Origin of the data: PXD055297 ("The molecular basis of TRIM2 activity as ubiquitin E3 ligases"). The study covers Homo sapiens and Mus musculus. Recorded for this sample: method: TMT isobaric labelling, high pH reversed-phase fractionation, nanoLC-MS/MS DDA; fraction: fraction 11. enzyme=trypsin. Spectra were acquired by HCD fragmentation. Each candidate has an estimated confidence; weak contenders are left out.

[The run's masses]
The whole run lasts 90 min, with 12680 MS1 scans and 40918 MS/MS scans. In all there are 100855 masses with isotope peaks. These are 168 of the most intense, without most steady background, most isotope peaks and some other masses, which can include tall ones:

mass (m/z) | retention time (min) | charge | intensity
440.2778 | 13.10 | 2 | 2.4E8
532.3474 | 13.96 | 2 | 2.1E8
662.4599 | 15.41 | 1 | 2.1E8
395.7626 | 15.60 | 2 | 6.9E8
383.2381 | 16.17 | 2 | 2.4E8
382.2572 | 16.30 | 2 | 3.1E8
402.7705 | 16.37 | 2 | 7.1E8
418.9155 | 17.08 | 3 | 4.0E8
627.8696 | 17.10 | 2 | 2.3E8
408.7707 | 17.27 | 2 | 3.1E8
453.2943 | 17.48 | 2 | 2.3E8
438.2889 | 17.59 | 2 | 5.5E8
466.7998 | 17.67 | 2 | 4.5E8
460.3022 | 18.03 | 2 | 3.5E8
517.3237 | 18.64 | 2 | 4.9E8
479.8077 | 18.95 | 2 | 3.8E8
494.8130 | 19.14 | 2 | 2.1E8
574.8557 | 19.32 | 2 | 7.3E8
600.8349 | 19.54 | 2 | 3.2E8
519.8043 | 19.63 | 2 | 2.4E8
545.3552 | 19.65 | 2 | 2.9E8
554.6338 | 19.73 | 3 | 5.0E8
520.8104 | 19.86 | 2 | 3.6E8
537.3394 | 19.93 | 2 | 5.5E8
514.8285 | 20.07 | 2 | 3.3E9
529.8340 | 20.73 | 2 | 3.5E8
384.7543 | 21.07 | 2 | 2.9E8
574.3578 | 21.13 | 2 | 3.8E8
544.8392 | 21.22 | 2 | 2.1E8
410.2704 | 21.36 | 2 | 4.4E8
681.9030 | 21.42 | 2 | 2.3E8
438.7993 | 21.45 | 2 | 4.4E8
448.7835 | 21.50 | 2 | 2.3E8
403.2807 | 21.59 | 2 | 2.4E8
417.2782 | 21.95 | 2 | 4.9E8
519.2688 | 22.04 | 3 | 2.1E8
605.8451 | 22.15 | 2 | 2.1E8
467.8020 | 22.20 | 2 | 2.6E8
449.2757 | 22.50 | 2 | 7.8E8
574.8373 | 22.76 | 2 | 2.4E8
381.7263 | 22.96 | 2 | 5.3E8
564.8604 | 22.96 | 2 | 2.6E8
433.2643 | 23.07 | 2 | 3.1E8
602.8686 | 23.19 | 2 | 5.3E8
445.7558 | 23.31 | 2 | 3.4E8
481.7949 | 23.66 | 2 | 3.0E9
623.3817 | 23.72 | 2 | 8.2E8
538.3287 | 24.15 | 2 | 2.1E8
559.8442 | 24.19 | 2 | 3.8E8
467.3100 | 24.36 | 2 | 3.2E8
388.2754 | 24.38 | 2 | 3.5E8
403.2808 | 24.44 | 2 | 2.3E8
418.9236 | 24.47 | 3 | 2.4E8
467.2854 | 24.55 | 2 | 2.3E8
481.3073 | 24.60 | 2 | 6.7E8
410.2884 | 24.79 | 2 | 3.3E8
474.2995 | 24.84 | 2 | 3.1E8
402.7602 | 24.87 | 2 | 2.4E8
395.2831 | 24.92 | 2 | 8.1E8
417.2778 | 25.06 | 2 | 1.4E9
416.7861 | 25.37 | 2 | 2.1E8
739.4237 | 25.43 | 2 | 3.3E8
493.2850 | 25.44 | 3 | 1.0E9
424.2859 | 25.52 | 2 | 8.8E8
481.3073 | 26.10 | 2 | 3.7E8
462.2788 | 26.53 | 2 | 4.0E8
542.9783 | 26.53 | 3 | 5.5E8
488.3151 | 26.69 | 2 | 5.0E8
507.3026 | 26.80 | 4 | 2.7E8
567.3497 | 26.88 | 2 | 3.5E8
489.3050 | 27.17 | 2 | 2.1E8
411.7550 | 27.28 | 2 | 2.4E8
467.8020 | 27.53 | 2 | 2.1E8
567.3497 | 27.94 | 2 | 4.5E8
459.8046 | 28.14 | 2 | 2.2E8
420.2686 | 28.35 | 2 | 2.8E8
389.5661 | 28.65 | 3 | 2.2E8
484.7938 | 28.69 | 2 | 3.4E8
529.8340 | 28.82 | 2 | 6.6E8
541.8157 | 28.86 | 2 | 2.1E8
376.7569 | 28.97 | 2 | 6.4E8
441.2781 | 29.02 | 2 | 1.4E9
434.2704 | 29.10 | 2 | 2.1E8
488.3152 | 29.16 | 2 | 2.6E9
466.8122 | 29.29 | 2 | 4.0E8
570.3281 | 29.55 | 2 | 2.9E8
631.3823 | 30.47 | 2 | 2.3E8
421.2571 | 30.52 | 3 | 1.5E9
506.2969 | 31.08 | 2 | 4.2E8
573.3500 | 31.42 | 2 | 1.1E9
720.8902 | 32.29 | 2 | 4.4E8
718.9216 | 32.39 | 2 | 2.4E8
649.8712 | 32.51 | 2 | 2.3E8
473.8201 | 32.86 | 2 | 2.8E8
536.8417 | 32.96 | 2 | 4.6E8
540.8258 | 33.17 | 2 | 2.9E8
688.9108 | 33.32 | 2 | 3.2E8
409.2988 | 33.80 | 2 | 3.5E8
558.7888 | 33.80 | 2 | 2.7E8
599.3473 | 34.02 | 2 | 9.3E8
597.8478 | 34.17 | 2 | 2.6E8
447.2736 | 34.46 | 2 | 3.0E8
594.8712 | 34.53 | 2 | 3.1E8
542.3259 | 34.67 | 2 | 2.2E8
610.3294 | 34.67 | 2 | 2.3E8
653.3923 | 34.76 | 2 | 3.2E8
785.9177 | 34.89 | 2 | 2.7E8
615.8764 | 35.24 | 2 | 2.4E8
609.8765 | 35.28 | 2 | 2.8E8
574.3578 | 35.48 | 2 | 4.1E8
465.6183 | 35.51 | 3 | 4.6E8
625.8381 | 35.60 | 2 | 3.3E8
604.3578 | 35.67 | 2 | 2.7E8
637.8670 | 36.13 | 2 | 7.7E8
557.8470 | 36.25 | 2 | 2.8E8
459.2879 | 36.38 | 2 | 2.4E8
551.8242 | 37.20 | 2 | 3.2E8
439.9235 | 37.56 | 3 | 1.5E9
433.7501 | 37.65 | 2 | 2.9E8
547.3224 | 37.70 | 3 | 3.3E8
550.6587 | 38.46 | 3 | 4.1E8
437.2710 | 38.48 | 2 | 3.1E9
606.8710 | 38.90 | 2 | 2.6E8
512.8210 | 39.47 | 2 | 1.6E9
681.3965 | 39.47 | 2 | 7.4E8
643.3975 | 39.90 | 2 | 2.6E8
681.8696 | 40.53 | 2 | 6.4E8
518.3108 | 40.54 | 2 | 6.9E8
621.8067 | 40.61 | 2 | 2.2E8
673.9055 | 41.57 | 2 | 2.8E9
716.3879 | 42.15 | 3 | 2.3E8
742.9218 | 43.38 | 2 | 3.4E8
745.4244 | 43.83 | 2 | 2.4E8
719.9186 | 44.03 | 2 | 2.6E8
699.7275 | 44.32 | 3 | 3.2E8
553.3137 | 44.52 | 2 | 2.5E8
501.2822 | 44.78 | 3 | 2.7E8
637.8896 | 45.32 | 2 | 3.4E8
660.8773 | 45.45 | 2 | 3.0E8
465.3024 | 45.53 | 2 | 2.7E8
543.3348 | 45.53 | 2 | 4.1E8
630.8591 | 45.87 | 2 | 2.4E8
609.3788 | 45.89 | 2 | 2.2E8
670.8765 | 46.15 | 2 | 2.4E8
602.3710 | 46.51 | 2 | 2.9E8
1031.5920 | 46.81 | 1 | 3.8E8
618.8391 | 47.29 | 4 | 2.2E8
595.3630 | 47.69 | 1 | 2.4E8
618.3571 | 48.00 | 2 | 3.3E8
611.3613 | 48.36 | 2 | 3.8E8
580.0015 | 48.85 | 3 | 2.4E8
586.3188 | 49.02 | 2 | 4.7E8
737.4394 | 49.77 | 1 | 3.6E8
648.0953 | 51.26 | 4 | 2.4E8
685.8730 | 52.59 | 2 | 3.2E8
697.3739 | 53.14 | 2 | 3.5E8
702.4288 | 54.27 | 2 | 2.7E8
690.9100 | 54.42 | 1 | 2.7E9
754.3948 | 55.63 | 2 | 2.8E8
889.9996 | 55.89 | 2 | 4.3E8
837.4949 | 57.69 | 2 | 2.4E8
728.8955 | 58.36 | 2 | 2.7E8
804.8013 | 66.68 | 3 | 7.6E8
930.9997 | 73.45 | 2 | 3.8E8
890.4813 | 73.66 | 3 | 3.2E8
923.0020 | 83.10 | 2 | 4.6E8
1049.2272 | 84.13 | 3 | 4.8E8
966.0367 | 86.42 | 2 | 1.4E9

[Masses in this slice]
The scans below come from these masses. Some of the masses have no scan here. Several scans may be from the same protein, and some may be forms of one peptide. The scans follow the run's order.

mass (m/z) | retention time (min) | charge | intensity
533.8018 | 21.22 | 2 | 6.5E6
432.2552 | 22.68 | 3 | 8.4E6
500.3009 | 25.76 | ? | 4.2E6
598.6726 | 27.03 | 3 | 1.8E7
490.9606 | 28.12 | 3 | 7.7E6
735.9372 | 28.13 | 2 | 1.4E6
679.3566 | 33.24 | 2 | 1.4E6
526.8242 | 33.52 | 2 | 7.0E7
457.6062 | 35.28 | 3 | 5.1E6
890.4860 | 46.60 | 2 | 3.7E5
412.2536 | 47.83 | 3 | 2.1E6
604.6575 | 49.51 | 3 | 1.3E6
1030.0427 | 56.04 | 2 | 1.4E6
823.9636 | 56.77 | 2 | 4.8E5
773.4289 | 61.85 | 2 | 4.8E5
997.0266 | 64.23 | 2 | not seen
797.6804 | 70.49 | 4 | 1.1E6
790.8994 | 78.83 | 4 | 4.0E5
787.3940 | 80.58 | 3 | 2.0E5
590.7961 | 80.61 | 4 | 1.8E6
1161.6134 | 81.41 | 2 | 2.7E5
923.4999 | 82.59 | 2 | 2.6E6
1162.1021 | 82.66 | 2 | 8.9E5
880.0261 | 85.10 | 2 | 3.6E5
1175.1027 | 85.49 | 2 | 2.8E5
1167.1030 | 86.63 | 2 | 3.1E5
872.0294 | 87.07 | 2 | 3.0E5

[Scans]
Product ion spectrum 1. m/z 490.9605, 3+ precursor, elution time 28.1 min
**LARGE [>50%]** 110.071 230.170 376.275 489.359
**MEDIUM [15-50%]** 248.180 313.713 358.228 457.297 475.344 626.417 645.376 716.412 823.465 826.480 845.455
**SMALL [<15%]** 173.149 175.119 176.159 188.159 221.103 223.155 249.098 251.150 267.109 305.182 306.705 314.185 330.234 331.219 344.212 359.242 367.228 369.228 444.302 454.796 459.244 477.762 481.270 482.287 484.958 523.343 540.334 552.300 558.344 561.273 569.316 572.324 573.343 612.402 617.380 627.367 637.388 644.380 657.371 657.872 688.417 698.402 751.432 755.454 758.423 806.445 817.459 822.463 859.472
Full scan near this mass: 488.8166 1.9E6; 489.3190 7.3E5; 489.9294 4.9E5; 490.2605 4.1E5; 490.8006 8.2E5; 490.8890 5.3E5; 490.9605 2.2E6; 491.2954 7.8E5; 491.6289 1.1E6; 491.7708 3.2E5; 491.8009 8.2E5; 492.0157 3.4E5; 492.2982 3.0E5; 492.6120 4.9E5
Ranking:
1. [TMT6plex]-QVTSAEHLK[TMT6plex] [99%]
Source protein: Origin recognition complex subunit 5 (Orc5, Q9WUV0)
Assignments: 110.071 immonium H, 223.155 int(HL-CO), 230.170 tag ion, 249.098 int(EH-H2O), 251.150 int(HL), 267.109 int(EH), 305.182 y6+++, 313.713 y3++, 330.234 a1, 358.228 b1, 369.228 y4-H2O++, 376.275 y1, 457.297 b2, 484.958 prec-H2O+++, 489.359 y2, 540.334 b3-H2O, 558.344 b3, 617.380 a4, 626.417 y3, 627.367 b4-H2O, 645.376 b4, 688.417 a5, 698.402 b5-H2O, 716.412 b5, 755.454 y4, 817.459 a6, 845.455 b6

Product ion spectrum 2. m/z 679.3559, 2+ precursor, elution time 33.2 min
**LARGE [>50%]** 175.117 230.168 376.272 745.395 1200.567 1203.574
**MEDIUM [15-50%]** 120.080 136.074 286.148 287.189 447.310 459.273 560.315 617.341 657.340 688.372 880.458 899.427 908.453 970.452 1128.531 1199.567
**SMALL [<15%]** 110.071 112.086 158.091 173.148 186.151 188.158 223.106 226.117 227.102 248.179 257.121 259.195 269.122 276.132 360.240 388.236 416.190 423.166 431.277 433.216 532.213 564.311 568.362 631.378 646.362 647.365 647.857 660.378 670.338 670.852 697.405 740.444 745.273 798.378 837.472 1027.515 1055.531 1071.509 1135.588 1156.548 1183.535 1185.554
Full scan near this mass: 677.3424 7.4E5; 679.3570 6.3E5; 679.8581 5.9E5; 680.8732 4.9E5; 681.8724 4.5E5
Ranking:
1. [TMT6plex]-GTATGAGYFQR [99%]
Source protein: Transmembrane protein 254 (Tmem254, P0DN89)
Assignments: 112.086 immonium R-NH3, 120.080 immonium F, 136.074 immonium Y, 158.091 y1-NH3, 175.117 y1, 230.168 tag ion, 259.195 a1, 276.132 int(FQ), 286.148 y2-NH3, 287.189 b1, 360.240 a2, 388.236 b2, 431.277 a3, 433.216 y3-NH3, 459.273 b3, 560.315 b4, 617.341 b5, 660.378 a6, 670.338 y5, 670.852 prec-NH3++, 688.372 b6, 745.395 b7, 798.378 y7, 880.458 a8, 899.427 y8, 908.453 b8, 970.452 y9, 1055.531 b9, 1071.509 y10

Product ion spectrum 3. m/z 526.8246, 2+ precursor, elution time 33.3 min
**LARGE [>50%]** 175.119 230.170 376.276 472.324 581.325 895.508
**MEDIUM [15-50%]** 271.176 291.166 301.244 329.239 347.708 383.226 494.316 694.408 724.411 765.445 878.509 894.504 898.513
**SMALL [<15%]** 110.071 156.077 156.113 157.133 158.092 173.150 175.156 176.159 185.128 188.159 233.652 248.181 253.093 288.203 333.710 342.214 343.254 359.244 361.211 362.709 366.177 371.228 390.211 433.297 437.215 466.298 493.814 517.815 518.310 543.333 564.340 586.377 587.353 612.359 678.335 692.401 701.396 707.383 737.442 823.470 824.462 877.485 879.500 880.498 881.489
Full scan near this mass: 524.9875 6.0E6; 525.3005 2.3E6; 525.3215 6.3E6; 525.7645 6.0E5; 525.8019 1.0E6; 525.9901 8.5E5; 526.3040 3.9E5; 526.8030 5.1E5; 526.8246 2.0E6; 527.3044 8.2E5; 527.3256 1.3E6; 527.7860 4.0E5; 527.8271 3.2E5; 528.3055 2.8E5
Ranking:
1. [TMT6plex]-VHDLALR [99%]
Source protein: Putative RNA-binding protein Luc7-like 2 (Luc7l2, Q7TNC4)
Assignments: 110.071 immonium H, 157.133 int(LA-CO), 158.092 y1-NH3, 175.119 y1, 185.128 int(LA), 230.170 tag ion, 253.093 int(HD), 271.176 y2-NH3, 288.203 y2, 301.244 a1, 329.239 b1, 342.214 y3-NH3, 347.708 b4++, 359.244 y3, 362.709 y6++, 366.177 int(HDL), 383.226 b5++, 437.215 int(HDLA), 466.298 b2, 472.324 y4, 517.815 prec-H2O++, 518.310 prec-NH3++, 581.325 b3, 587.353 y5, 694.408 b4, 707.383 y6-NH3, 724.411 y6, 765.445 b5

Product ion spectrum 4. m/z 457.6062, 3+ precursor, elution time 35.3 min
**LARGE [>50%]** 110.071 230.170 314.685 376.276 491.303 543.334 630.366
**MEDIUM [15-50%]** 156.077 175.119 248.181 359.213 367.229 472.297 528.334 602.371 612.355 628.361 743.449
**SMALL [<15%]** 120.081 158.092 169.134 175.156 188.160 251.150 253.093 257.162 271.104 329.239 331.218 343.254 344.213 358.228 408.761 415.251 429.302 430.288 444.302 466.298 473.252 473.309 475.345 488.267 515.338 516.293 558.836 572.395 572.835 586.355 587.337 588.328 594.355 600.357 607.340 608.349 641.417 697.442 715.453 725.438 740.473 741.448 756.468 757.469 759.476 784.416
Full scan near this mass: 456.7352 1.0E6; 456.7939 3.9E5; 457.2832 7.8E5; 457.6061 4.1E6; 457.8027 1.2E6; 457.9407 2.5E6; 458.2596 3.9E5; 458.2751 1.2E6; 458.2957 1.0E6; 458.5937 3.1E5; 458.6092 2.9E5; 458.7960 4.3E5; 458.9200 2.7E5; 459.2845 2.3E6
Ranking:
1. [TMT6plex]-ELASLHDK[TMT6plex] [99%]
Source protein: Syntaxin-16 (Stx16, Q8BVI5)
Assignments: 110.071 immonium H, 230.170 tag ion, 251.150 int(LH), 253.093 int(HD), 314.685 y3++, 331.218 a1, 359.213 b1, 376.276 y1, 444.302 a2, 472.297 b2, 491.303 y2, 515.338 a3, 543.334 b3, 602.371 a4, 612.355 b4-H2O, 628.361 y3, 630.366 b4, 715.453 a5, 725.438 b5-H2O, 741.448 y4, 743.449 b5

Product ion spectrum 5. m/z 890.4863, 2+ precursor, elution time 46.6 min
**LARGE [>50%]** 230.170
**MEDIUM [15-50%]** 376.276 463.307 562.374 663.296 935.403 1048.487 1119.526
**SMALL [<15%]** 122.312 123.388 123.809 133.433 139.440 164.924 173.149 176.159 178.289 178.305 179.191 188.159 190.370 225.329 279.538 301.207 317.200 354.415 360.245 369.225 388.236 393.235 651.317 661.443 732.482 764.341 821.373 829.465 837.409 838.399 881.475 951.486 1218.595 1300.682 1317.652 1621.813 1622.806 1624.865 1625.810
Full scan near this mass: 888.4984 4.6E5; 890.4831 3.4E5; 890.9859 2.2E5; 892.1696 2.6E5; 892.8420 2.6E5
Ranking:
1. [TMT6plex]-SAC[Carbamidomethyl]DTGNLAVVSK[TMT6plex] [99%]
Source protein: Transcriptional repressor NF-X1 (Nfx1, B1AY10)
Assignments: 230.170 tag ion, 317.200 b1, 360.245 a2, 376.276 y1, 388.236 b2, 463.307 y2, 562.374 y3, 661.443 y4, 663.296 b4, 732.482 y5, 764.341 b5, 821.373 b6, 881.475 prec-H2O++, 935.403 b7, 1048.487 b8, 1119.526 b9, 1218.595 b10, 1317.652 b11

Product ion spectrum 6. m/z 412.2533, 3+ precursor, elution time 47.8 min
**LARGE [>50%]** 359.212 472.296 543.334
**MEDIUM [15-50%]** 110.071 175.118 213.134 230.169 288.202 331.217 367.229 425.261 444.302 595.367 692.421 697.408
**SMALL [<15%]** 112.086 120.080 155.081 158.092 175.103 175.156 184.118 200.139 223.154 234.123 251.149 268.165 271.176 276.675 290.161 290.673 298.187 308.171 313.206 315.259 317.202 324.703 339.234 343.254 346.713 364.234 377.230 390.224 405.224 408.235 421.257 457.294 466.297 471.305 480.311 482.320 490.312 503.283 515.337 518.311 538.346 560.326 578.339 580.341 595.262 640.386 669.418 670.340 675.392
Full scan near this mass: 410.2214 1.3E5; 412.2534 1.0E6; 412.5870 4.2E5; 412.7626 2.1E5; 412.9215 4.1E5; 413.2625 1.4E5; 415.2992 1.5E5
Ranking:
1. [TMT6plex]-ELAPGLHLR [99%]
Source protein: Tubulointerstitial nephritis antigen-like (Tinagl1, Q99JR5)
Assignments: 110.071 immonium H, 112.086 immonium R-NH3, 155.081 int(PG), 158.092 y1-NH3, 175.118 y1, 213.134 y3++, 223.154 int(LH-CO), 230.169 tag ion, 251.149 int(LH), 268.165 int(PGL), 271.176 y2-NH3, 288.202 y2, 298.187 y5++, 308.171 int(GLH), 331.217 a1, 346.713 y6++, 359.212 b1, 364.234 int(LHL), 405.224 int(PGLH), 408.235 y3-NH3, 421.257 int(GLHL), 425.261 y3, 444.302 a2, 472.296 b2, 515.337 a3, 518.311 int(PGLHL), 538.346 y4, 543.334 b3, 578.339 y5-NH3, 595.367 y5, 640.386 b4, 675.392 y6-NH3, 692.421 y6, 697.408 b5

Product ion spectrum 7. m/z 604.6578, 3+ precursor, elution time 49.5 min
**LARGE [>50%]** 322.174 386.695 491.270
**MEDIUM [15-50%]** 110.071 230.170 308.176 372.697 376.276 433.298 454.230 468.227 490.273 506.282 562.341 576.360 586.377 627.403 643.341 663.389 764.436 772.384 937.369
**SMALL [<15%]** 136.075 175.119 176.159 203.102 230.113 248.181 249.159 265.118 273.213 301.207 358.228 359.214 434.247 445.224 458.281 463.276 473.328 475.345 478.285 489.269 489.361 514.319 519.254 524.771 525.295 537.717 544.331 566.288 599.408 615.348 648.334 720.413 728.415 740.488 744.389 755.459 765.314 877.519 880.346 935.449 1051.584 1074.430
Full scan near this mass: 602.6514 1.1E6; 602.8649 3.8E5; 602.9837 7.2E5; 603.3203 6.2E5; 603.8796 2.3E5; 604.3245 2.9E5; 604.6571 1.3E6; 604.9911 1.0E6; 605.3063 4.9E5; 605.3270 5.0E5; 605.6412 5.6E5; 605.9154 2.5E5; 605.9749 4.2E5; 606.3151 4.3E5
Ranking:
1. [TMT6plex]-EFHEYLTTEGK[TMT6plex] [99%]
Source protein: tRNA dimethylallyltransferase (Trit1, Q80UN9)
Assignments: 110.071 immonium H, 136.075 immonium Y, 203.102 int(TT), 230.170 tag ion, 322.174 b3++, 359.214 b1, 376.276 y1, 386.695 b4++, 433.298 y2, 468.227 b5++, 478.285 a2, 506.282 b2, 524.771 b6++, 544.331 y3-H2O, 562.341 y3, 566.288 b7-H2O++, 615.348 a3, 643.341 b3, 663.389 y4, 744.389 a4, 764.436 y5, 772.384 b4, 877.519 y6, 935.449 b5

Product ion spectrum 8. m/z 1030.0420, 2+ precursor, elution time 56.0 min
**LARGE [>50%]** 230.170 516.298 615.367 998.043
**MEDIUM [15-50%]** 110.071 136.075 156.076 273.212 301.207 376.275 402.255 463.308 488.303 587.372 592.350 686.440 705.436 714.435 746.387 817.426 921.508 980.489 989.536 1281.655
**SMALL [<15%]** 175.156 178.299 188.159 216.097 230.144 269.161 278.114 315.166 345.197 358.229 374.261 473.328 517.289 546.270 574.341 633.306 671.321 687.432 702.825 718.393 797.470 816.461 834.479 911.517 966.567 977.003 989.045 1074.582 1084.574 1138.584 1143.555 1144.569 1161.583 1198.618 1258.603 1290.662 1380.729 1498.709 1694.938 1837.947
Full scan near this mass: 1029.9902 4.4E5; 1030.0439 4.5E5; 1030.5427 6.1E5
Ranking:
1. [TMT6plex]-ATNVVM[Oxidation]NYSEIESK[TMT6plex] [99%]
Source protein: Clathrin interactor 1 (CLINT1, Q14677, Homo sapiens)
Assignments: 136.075 immonium Y, 216.097 int(TN), 230.170 tag ion, 273.212 a1, 278.114 int(NY), 301.207 b1, 315.166 int(TNV), 374.261 a2, 376.275 y1, 402.255 b2, 463.308 y2, 488.303 a3, 516.298 b3, 574.341 y3-H2O, 587.372 a4, 592.350 y3, 615.367 b4, 686.440 a5, 705.436 y4, 714.435 b5, 797.470 b6-CH4SO, 816.461 y5-H2O, 834.479 y5, 911.517 b7-CH4SO, 921.508 y6, 998.043 prec-CH4SO++, 1074.582 b8-CH4SO, 1084.574 y7, 1138.584 b8, 1198.618 y8, 1281.655 y9-CH4SO, 1290.662 b10-CH4SO, 1380.729 y10-CH4SO

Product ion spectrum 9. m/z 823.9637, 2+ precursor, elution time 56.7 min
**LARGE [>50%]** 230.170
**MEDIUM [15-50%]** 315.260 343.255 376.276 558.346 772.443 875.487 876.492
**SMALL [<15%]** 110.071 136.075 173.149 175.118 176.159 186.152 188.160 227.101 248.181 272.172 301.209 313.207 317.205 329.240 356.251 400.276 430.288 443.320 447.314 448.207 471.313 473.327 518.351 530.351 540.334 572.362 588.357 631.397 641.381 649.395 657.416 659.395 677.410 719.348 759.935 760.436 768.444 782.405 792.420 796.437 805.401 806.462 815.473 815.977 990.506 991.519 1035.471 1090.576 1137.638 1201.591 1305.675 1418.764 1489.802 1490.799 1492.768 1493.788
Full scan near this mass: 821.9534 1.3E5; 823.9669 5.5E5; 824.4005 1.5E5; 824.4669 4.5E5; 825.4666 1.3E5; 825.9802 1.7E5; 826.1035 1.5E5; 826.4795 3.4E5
Ranking:
1. [TMT6plex]-LSQVDPEMAAK[TMT6plex] [99%]
Source protein: tRNA dimethylallyltransferase (Trit1, Q80UN9)
Assignments: 230.170 tag ion, 315.260 a1, 343.255 b1, 376.276 y1, 430.288 b2, 447.314 y2, 518.351 y3, 530.351 a3, 540.334 b3-H2O, 558.346 b3, 649.395 y4, 657.416 b4, 772.443 b5, 875.487 y6, 990.506 y7

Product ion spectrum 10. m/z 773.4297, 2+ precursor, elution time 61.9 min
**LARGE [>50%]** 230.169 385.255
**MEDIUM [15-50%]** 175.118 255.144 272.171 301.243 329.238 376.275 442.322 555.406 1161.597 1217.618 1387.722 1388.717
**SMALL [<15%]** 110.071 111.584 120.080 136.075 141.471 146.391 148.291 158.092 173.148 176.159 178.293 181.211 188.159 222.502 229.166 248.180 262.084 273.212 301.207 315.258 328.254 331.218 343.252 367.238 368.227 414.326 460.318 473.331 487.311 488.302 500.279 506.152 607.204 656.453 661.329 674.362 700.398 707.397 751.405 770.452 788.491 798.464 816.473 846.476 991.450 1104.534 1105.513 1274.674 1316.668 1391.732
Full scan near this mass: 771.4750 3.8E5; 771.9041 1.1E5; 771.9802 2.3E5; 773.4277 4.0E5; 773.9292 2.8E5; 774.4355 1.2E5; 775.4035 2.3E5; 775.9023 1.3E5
Ranking:
1. [TMT6plex]-VIITC[Carbamidomethyl]TEDLPR [99%]
Source protein: Mediator of DNA damage checkpoint protein 1 (Mdc1, Q5PSV9)
Assignments: 158.092 y1-NH3, 175.118 y1, 230.169 tag ion, 255.144 y2-NH3, 262.084 int(TC[Carbamidomethyl]), 272.171 y2, 301.243 a1, 329.238 b1, 368.227 y3-NH3, 385.255 y3, 414.326 a2, 442.322 b2, 500.279 y4, 506.152 int(C[Carbamidomethyl]TED), 555.406 b3, 656.453 b4, 991.450 y8, 1104.534 y9, 1161.597 b8, 1217.618 y10, 1274.674 b9

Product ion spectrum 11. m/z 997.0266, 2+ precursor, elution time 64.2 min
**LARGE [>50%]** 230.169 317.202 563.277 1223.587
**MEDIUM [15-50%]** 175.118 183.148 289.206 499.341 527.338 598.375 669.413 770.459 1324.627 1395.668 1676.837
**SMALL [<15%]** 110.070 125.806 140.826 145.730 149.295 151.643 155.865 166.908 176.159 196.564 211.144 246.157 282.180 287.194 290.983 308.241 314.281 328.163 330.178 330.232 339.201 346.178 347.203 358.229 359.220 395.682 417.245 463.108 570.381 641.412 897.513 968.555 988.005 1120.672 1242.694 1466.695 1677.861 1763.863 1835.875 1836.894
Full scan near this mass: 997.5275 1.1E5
Ranking:
1. [TMT6plex]-SPLAATPTFVTDSETAR [99%]
Source protein: Nuclear receptor subfamily 2 group C member 1 (Nr2c1, Q505F1)
Assignments: 175.118 y1, 183.148 int(PL-CO), 211.144 int(PL), 230.169 tag ion, 246.157 y2, 282.180 int(PLA), 289.206 a1, 317.202 b1, 328.163 int(PTF-H2O), 330.178 y3-NH3, 346.178 int(PTF), 347.203 y3, 499.341 a3, 527.338 b3, 563.277 y5, 570.381 a4, 598.375 b4, 641.412 a5, 669.413 b5, 770.459 b6, 968.555 b8, 988.005 prec-H2O++, 1223.587 y11, 1324.627 y12, 1395.668 y13, 1466.695 y14, 1676.837 y16

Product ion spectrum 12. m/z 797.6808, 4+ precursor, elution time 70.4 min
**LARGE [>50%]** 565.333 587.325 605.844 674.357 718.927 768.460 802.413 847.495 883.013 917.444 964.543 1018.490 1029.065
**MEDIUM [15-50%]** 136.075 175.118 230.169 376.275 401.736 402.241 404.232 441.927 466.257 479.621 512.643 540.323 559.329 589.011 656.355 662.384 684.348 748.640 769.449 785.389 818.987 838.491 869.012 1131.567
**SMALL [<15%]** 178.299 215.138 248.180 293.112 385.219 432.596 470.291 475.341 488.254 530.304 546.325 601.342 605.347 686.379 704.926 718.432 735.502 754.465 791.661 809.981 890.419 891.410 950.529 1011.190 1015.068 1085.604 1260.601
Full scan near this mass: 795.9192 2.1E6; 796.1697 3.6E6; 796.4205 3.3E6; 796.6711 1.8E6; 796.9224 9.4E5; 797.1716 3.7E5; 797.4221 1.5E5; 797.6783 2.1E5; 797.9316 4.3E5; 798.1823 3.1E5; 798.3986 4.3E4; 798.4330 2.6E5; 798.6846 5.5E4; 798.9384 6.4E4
Ranking:
1. [TMT6plex]-EEIHK[TMT6plex]DLLVTGAYEITDQSGGAGGLR [99%]
Source protein: Transmembrane emp24 domain-containing protein 10 (Tmed10, Q9D1D4)
Assignments: 136.075 immonium Y, 175.118 y1, 215.138 int(IT), 230.169 tag ion, 293.112 int(YE), 385.219 y4-NH3, 402.241 y4, 404.232 b6+++, 441.927 b7+++, 479.621 b8+++, 488.254 b2, 512.643 b9+++, 530.304 y6, 546.325 b10+++, 565.333 b11+++, 587.325 y7, 589.011 b12+++, 601.342 b3, 605.844 b6++, 662.384 b7++, 674.357 y8, 686.379 b14+++, 718.927 b8++, 768.460 b9++, 785.389 y9-NH3, 802.413 y9, 809.981 b10-H2O++, 818.987 b10++, 838.491 b11-H2O++, 847.495 b11++, 883.013 b12++, 917.444 y10, 964.543 b13++, 1018.490 y11, 1029.065 b14++, 1085.604 b15++, 1131.567 y12, 1260.601 y13

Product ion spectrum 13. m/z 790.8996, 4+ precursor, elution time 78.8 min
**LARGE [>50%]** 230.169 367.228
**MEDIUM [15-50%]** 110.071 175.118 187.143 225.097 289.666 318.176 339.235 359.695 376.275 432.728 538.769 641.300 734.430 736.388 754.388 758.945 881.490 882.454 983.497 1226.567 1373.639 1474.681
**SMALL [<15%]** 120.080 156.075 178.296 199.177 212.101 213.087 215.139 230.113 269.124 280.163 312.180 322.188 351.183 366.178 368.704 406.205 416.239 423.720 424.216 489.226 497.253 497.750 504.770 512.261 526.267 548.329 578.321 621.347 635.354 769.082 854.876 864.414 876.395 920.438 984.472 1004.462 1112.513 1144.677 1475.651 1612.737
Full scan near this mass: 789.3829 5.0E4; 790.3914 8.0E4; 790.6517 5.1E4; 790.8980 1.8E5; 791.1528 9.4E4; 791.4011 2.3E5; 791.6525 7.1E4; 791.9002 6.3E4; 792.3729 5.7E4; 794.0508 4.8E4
Ranking: no peptide assigned

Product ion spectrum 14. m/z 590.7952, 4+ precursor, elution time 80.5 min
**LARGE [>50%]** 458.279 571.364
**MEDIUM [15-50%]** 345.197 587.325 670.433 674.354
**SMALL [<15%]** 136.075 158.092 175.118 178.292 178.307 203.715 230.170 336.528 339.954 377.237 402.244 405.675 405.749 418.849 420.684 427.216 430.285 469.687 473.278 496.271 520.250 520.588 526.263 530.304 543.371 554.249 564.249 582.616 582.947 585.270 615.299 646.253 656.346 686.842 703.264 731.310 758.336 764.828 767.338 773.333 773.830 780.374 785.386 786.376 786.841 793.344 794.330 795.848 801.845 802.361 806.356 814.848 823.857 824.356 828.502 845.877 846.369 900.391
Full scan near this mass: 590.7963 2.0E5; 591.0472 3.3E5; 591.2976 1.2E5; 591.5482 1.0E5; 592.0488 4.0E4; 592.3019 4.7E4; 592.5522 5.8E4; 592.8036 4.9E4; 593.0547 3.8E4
Compared with scan 12, this peptide measures about 827.54 Da lighter. Recurring here: that scan's y1, y4, y6, y7 and y8.
Ranking:
1. [TMT6plex]-DLLVTGAYEITDQSGGAGGLR plus a calcium ion in place of two protons (+37.947 Da), site not determined [90%]
Source protein: Transmembrane emp24 domain-containing protein 10 (Tmed10, Q9D1D4)
Assignments: 136.075 immonium Y, 158.092 y1-NH3, 175.118 y1, 230.170 tag ion, 345.197 b1, 402.244 y4, 430.285 a2, 458.279 b2, 469.687 y10-NH3++, 473.278 y5, 530.304 y6, 543.371 a3, 571.364 b3, 585.270 y12++, 587.325 y7, 656.346 y8-H2O, 670.433 b4, 674.354 y8, 731.310 y14++, 785.386 y9-NH3, 786.841 y16-NH3++, 828.502 b6, 845.877 y17++

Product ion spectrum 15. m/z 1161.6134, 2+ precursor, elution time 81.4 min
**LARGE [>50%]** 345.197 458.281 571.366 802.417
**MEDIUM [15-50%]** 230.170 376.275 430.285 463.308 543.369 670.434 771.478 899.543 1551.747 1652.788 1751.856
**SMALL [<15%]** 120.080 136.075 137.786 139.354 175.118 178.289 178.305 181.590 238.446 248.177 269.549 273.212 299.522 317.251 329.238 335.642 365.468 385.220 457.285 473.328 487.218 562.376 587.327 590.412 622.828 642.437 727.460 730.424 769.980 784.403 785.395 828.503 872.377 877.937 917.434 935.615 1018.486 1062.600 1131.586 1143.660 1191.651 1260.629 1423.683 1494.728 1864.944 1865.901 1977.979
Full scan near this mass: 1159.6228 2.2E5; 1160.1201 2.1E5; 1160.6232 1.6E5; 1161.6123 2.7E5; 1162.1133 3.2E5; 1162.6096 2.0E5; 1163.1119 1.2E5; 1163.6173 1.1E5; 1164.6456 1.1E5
Compared with scan 14, this peptide measures about 37.94 Da lighter. The peaks in common include scan 14's b1, b2, b3, b4, b6, y1 and y7.
Ranking:
1. [TMT6plex]-DLLVTGAYEITDQSGGAGGLR [99%]
Source protein: Transmembrane emp24 domain-containing protein 10 (Tmed10, Q9D1D4)
Assignments: 136.075 immonium Y, 175.118 y1, 230.170 tag ion, 345.197 b1, 385.220 y4-NH3, 430.285 a2, 458.281 b2, 543.369 a3, 571.366 b3, 587.327 y7, 642.437 a4, 670.434 b4, 771.478 b5, 784.403 y9-H2O, 785.395 y9-NH3, 802.417 y9, 828.503 b6, 899.543 b7, 917.434 y10, 1018.486 y11, 1062.600 b8, 1131.586 y12, 1191.651 b9, 1260.629 y13, 1423.683 y14, 1494.728 y15, 1551.747 y16, 1652.788 y17, 1751.856 y18, 1864.944 y19, 1977.979 b18

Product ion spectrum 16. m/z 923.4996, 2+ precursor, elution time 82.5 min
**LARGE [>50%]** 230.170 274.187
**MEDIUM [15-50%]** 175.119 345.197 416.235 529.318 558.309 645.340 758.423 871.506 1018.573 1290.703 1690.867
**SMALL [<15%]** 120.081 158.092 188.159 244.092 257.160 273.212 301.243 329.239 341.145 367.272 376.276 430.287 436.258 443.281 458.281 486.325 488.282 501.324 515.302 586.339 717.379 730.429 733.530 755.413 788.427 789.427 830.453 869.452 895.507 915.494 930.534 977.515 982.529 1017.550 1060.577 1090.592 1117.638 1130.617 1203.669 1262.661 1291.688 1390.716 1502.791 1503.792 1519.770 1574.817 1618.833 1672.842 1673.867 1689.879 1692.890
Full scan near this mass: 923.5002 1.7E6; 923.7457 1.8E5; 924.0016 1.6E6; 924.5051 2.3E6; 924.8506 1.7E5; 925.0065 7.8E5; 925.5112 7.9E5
Ranking:
1. [TMT6plex]-DLGAMIVEQGTVLDR [99%]
Source protein: Syntaxin-16 (Stx16, Q8BVI5)
Assignments: 158.092 y1-NH3, 175.119 y1, 230.170 tag ion, 345.197 b1, 430.287 a2, 458.281 b2, 515.302 b3, 586.339 b4, 717.379 b5, 788.427 y7

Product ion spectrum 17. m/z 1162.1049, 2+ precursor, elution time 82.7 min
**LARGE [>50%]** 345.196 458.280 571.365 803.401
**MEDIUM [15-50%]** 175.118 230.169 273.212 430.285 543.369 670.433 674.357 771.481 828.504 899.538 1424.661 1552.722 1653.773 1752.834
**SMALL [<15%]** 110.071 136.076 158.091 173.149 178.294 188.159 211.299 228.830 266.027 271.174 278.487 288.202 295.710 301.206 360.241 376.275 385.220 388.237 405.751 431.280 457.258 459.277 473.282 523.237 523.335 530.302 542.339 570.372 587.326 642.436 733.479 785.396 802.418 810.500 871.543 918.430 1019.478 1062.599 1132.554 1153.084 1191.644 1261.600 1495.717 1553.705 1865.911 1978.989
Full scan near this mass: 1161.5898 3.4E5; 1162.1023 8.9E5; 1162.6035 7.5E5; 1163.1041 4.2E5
Relative to scan 15, the neutral mass is about 0.98 Da heavier. Shared peaks include scan 15's b4, b5, b6, b7, b8, b9, y1 and y7. Shifted by that mass: scan 15's b18 to 1978.989, y9 to 803.401, y10 to 918.430, y11 to 1019.478, y12 to 1132.554.
Ranking:
1. [TMT6plex]-DLLVTGAYEITDQ[Deamidated]SGGAGGLR [98%]
Source protein: Transmembrane emp24 domain-containing protein 10 (Tmed10, Q9D1D4)
Assignments: 136.076 immonium Y, 158.091 y1-NH3, 175.118 y1, 230.169 tag ion, 271.174 y2-NH3, 288.202 y2, 345.196 b1, 385.220 y4-NH3, 430.285 a2, 458.280 b2, 473.282 y5, 530.302 y6, 543.369 a3, 571.365 b3, 587.326 y7, 642.436 a4, 670.433 b4, 674.357 y8, 771.481 b5, 785.396 y9-H2O, 803.401 y9, 810.500 b6-H2O, 828.504 b6, 871.543 a7, 899.538 b7, 918.430 y10, 1019.478 y11, 1062.599 b8, 1132.554 y12, 1153.084 prec-H2O++, 1191.644 b9, 1261.600 y13, 1424.661 y14, 1495.717 y15, 1552.722 y16, 1653.773 y17, 1752.834 y18, 1865.911 y19, 1978.989 b18

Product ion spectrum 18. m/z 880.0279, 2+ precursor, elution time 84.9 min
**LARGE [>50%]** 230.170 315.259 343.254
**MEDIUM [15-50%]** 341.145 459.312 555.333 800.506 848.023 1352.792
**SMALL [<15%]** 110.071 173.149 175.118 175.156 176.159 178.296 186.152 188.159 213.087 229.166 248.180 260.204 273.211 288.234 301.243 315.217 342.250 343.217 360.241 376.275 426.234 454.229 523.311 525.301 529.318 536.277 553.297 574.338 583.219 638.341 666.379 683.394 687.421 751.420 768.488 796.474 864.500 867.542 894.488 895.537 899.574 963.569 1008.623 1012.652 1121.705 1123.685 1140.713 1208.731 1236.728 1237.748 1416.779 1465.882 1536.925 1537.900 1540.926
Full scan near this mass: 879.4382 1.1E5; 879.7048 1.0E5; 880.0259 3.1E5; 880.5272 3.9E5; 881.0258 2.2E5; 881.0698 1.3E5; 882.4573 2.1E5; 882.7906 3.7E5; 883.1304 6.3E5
Ranking:
1. [TMT6plex]-IPDQLVILDM[Oxidation]K[TMT6plex] [99%]
Source protein: Transmembrane emp24 domain-containing protein 10 (Tmed10, Q9D1D4)
Assignments: 230.170 tag ion, 315.259 a1, 341.145 int(PDQ), 343.254 b1, 376.275 y1, 454.229 int(PDQL), 459.312 y2-CH4SO, 523.311 y2, 553.297 int(PDQLV), 555.333 b3, 574.338 y3-CH4SO, 638.341 y3, 666.379 int(PDQLVI), 683.394 b4, 687.421 y4-CH4SO, 751.420 y4, 796.474 b5, 800.506 y5-CH4SO, 848.023 prec-CH4SO++, 864.500 y5, 867.542 a6, 895.537 b6, 899.574 y6-CH4SO, 963.569 y6, 1008.623 b7, 1012.652 y7-CH4SO, 1121.705 b8, 1140.713 y8-CH4SO, 1236.728 b9, 1352.792 y10-CH4SO, 1416.779 y10

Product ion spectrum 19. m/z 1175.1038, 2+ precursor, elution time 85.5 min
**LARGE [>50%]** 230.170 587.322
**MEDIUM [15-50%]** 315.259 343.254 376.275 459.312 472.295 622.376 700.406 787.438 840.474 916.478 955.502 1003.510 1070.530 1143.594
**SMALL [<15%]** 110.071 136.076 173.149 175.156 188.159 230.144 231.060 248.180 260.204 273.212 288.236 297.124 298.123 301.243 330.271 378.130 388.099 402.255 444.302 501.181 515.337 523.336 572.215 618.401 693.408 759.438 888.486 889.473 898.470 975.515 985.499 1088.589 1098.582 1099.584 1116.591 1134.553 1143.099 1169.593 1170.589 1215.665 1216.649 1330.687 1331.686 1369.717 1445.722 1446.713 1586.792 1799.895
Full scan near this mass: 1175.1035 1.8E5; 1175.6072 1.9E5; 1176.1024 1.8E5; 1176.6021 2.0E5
Ranking:
1. [TMT6plex]-LEDLSESIVN[Deamidated]DFAYM[Oxidation]K[TMT6plex] [95%]
Source protein: Transmembrane emp24 domain-containing protein 10 (Tmed10, Q9D1D4)
Assignments: 136.076 immonium Y, 230.170 tag ion, 231.060 int(N[Deamidated]D), 315.259 a1, 343.254 b1, 376.275 y1, 378.130 int(N[Deamidated]DF), 444.302 a2, 459.312 y2-CH4SO, 472.295 b2, 587.322 b3, 622.376 y3-CH4SO, 693.408 y4-CH4SO, 700.406 b4, 759.438 a5, 787.438 b5, 840.474 y5-CH4SO, 888.486 a6, 898.470 b6-H2O, 916.478 b6, 955.502 y6-CH4SO, 975.515 a7, 985.499 b7-H2O, 1003.510 b7, 1070.530 y7-CH4SO, 1098.582 b8-H2O, 1099.584 b8-H2O M+1, 1116.591 b8, 1143.099 prec-CH4SO++, 1169.593 y8-CH4SO, 1170.589 y8-CH4SO M+1, 1215.665 b9, 1330.687 b10, 1331.686 b10 M+1, 1369.717 y10-CH4SO, 1445.722 b11

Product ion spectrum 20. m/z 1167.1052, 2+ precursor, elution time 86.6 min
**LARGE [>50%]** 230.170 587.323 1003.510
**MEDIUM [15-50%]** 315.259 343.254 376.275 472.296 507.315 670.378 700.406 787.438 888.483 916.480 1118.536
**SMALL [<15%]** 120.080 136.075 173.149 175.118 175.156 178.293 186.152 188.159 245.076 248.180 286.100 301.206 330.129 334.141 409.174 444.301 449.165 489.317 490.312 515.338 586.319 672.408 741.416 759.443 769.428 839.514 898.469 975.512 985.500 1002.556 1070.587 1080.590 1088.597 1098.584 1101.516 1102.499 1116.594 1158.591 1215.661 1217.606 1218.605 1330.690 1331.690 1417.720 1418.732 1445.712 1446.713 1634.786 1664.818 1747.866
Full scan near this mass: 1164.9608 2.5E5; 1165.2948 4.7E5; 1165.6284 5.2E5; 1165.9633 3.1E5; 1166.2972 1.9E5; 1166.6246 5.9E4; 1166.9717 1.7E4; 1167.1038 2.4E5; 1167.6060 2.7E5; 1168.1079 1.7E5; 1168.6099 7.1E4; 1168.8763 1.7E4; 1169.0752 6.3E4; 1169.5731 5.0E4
Against scan 19, the neutral mass is about 16.00 Da lighter. Shared peaks include that scan's b5, b6, b7, b8, b9, b10, b11 and y1.
Ranking:
1. [TMT6plex]-LEDLSESIVN[Deamidated]DFAYMK[TMT6plex] [55%]
2. something else [45%]
Source protein: Transmembrane emp24 domain-containing protein 10 (Tmed10, Q9D1D4), if the peptide is right
Assignments: 120.080 immonium F, 136.075 immonium Y, 230.170 tag ion, 245.076 int(ED), 315.259 a1, 330.129 int(VN[Deamidated]D), 334.141 int(DFA), 343.254 b1, 376.275 y1, 444.301 a2, 449.165 int(N[Deamidated]DFA), 472.296 b2, 507.315 y2, 587.323 b3, 670.378 y3, 672.408 a4, 700.406 b4, 741.416 y4, 759.443 a5, 769.428 b5-H2O, 787.438 b5, 888.483 y5, 898.469 b6-H2O, 916.480 b6, 975.512 a7, 985.500 b7-H2O, 1003.510 b7, 1088.597 a8, 1098.584 b8-H2O, 1101.516 y7-NH3, 1116.594 b8, 1118.536 y7, 1158.591 prec-NH3++, 1215.661 b9, 1217.606 y8, 1218.605 y8 M+1, 1330.690 b10, 1417.720 y10, 1418.732 y10 M+1, 1445.712 b11, 1446.713 b11 M+1

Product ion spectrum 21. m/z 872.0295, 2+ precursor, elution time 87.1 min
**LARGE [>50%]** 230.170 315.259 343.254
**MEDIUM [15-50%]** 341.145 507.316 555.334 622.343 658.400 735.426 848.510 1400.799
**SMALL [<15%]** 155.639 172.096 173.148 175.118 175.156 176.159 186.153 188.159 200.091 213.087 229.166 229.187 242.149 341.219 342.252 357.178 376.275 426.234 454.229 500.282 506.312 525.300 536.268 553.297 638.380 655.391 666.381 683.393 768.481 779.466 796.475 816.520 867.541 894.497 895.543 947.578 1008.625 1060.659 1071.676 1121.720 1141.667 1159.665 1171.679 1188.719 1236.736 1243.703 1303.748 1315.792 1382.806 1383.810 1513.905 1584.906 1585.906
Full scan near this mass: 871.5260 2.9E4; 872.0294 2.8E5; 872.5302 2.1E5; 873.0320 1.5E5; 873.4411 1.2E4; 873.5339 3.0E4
Relative to scan 18, the neutral mass is about 16.00 Da lighter. The peaks in common include that scan's b3, b4, b5, b6, b7, b8, b9 and y1. Shifted by that mass: that scan's y2 to 507.316, y3 to 622.343, y4 to 735.426, y5 to 848.510, y6 to 947.578.
Ranking:
1. [TMT6plex]-IPDQLVILDMK[TMT6plex] [99%]
Source protein: Transmembrane emp24 domain-containing protein 10 (Tmed10, Q9D1D4)
Assignments: 213.087 int(PD), 230.170 tag ion, 242.149 int(QL), 315.259 a1, 341.145 int(PDQ), 341.219 int(QLV), 343.254 b1, 357.178 int(DQL), 376.275 y1, 454.229 int(PDQL), 507.316 y2, 553.297 int(PDQLV), 555.334 b3, 622.343 y3, 666.381 int(PDQLVI), 683.393 b4, 735.426 y4, 768.481 a5, 796.475 b5, 848.510 y5, 895.543 b6, 947.578 y6, 1008.625 b7, 1060.659 y7, 1121.720 b8, 1188.719 y8, 1236.736 b9, 1303.748 y9, 1400.799 y10

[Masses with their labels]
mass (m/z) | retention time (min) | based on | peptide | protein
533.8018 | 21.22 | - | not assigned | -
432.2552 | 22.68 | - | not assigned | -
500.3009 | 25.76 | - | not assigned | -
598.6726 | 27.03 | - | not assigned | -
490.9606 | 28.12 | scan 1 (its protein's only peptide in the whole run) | [TMT6plex]-QVTSAEHLK[TMT6plex] | Orc5 (rests on one peptide)
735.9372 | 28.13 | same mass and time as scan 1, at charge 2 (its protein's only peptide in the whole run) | [TMT6plex]-QVTSAEHLK[TMT6plex] | Orc5 (rests on one peptide)
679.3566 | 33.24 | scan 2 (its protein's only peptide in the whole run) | [TMT6plex]-GTATGAGYFQR | Tmem254 (rests on one peptide)
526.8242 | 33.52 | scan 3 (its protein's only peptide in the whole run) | [TMT6plex]-VHDLALR | Luc7l2 (rests on one peptide)
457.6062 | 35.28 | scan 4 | [TMT6plex]-ELASLHDK[TMT6plex] | Stx16
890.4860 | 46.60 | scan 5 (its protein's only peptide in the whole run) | [TMT6plex]-SAC[Carbamidomethyl]DTGNLAVVSK[TMT6plex] | Nfx1 (rests on one peptide)
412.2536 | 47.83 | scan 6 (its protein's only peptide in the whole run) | [TMT6plex]-ELAPGLHLR | Tinagl1 (rests on one peptide)
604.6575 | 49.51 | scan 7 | [TMT6plex]-EFHEYLTTEGK[TMT6plex] | Trit1
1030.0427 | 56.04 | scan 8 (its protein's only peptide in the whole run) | [TMT6plex]-ATNVVM[Oxidation]NYSEIESK[TMT6plex] | CLINT1 (rests on one peptide)
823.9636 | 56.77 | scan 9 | [TMT6plex]-LSQVDPEMAAK[TMT6plex] | Trit1
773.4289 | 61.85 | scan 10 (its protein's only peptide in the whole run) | [TMT6plex]-VIITC[Carbamidomethyl]TEDLPR | Mdc1 (rests on one peptide)
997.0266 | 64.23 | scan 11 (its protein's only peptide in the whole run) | [TMT6plex]-SPLAATPTFVTDSETAR | Nr2c1 (rests on one peptide)
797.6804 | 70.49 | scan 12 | [TMT6plex]-EEIHK[TMT6plex]DLLVTGAYEITDQSGGAGGLR | Tmed10
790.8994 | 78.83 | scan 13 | not assigned | -
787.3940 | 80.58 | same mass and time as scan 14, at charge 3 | [TMT6plex]-DLLVTGAYEITDQSGGAGGLR + a calcium ion in place of two protons (+37.947 Da) (site open) | Tmed10
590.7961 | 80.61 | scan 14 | [TMT6plex]-DLLVTGAYEITDQSGGAGGLR, carrying a calcium ion in place of two protons (+37.947 Da) at an undetermined site | Tmed10
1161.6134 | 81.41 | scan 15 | [TMT6plex]-DLLVTGAYEITDQSGGAGGLR | Tmed10
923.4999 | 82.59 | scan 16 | [TMT6plex]-DLGAMIVEQGTVLDR | Stx16
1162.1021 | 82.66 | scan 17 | [TMT6plex]-DLLVTGAYEITDQ[Deamidated]SGGAGGLR | Tmed10
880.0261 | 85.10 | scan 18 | [TMT6plex]-IPDQLVILDM[Oxidation]K[TMT6plex] | Tmed10
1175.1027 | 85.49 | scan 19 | [TMT6plex]-LEDLSESIVN[Deamidated]DFAYM[Oxidation]K[TMT6plex] | Tmed10
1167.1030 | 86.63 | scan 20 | [TMT6plex]-LEDLSESIVN[Deamidated]DFAYMK[TMT6plex] (uncertain) | Tmed10, if the peptide is right
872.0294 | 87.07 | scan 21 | [TMT6plex]-IPDQLVILDMK[TMT6plex] | Tmed10

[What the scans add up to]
- Scans 4 and 16: 2 peptides of Syntaxin-16 (Stx16, Q8BVI5). These scans cover residues 98-105 and 257-271 of its 326 residues.
- Scans 7 and 9: 2 peptides of tRNA dimethylallyltransferase (Trit1, Q80UN9). These scans cover residues 166-176 and 287-297 of its 467 residues.
- Scans 12, 14, 15, 17, 18, 19 and 21: 4 peptides of Transmembrane emp24 domain-containing protein 10 (Tmed10, Q9D1D4). These scans cover residues 46-71, 117-127 and 154-169 of its 219 residues. Scan 20 may belong here too.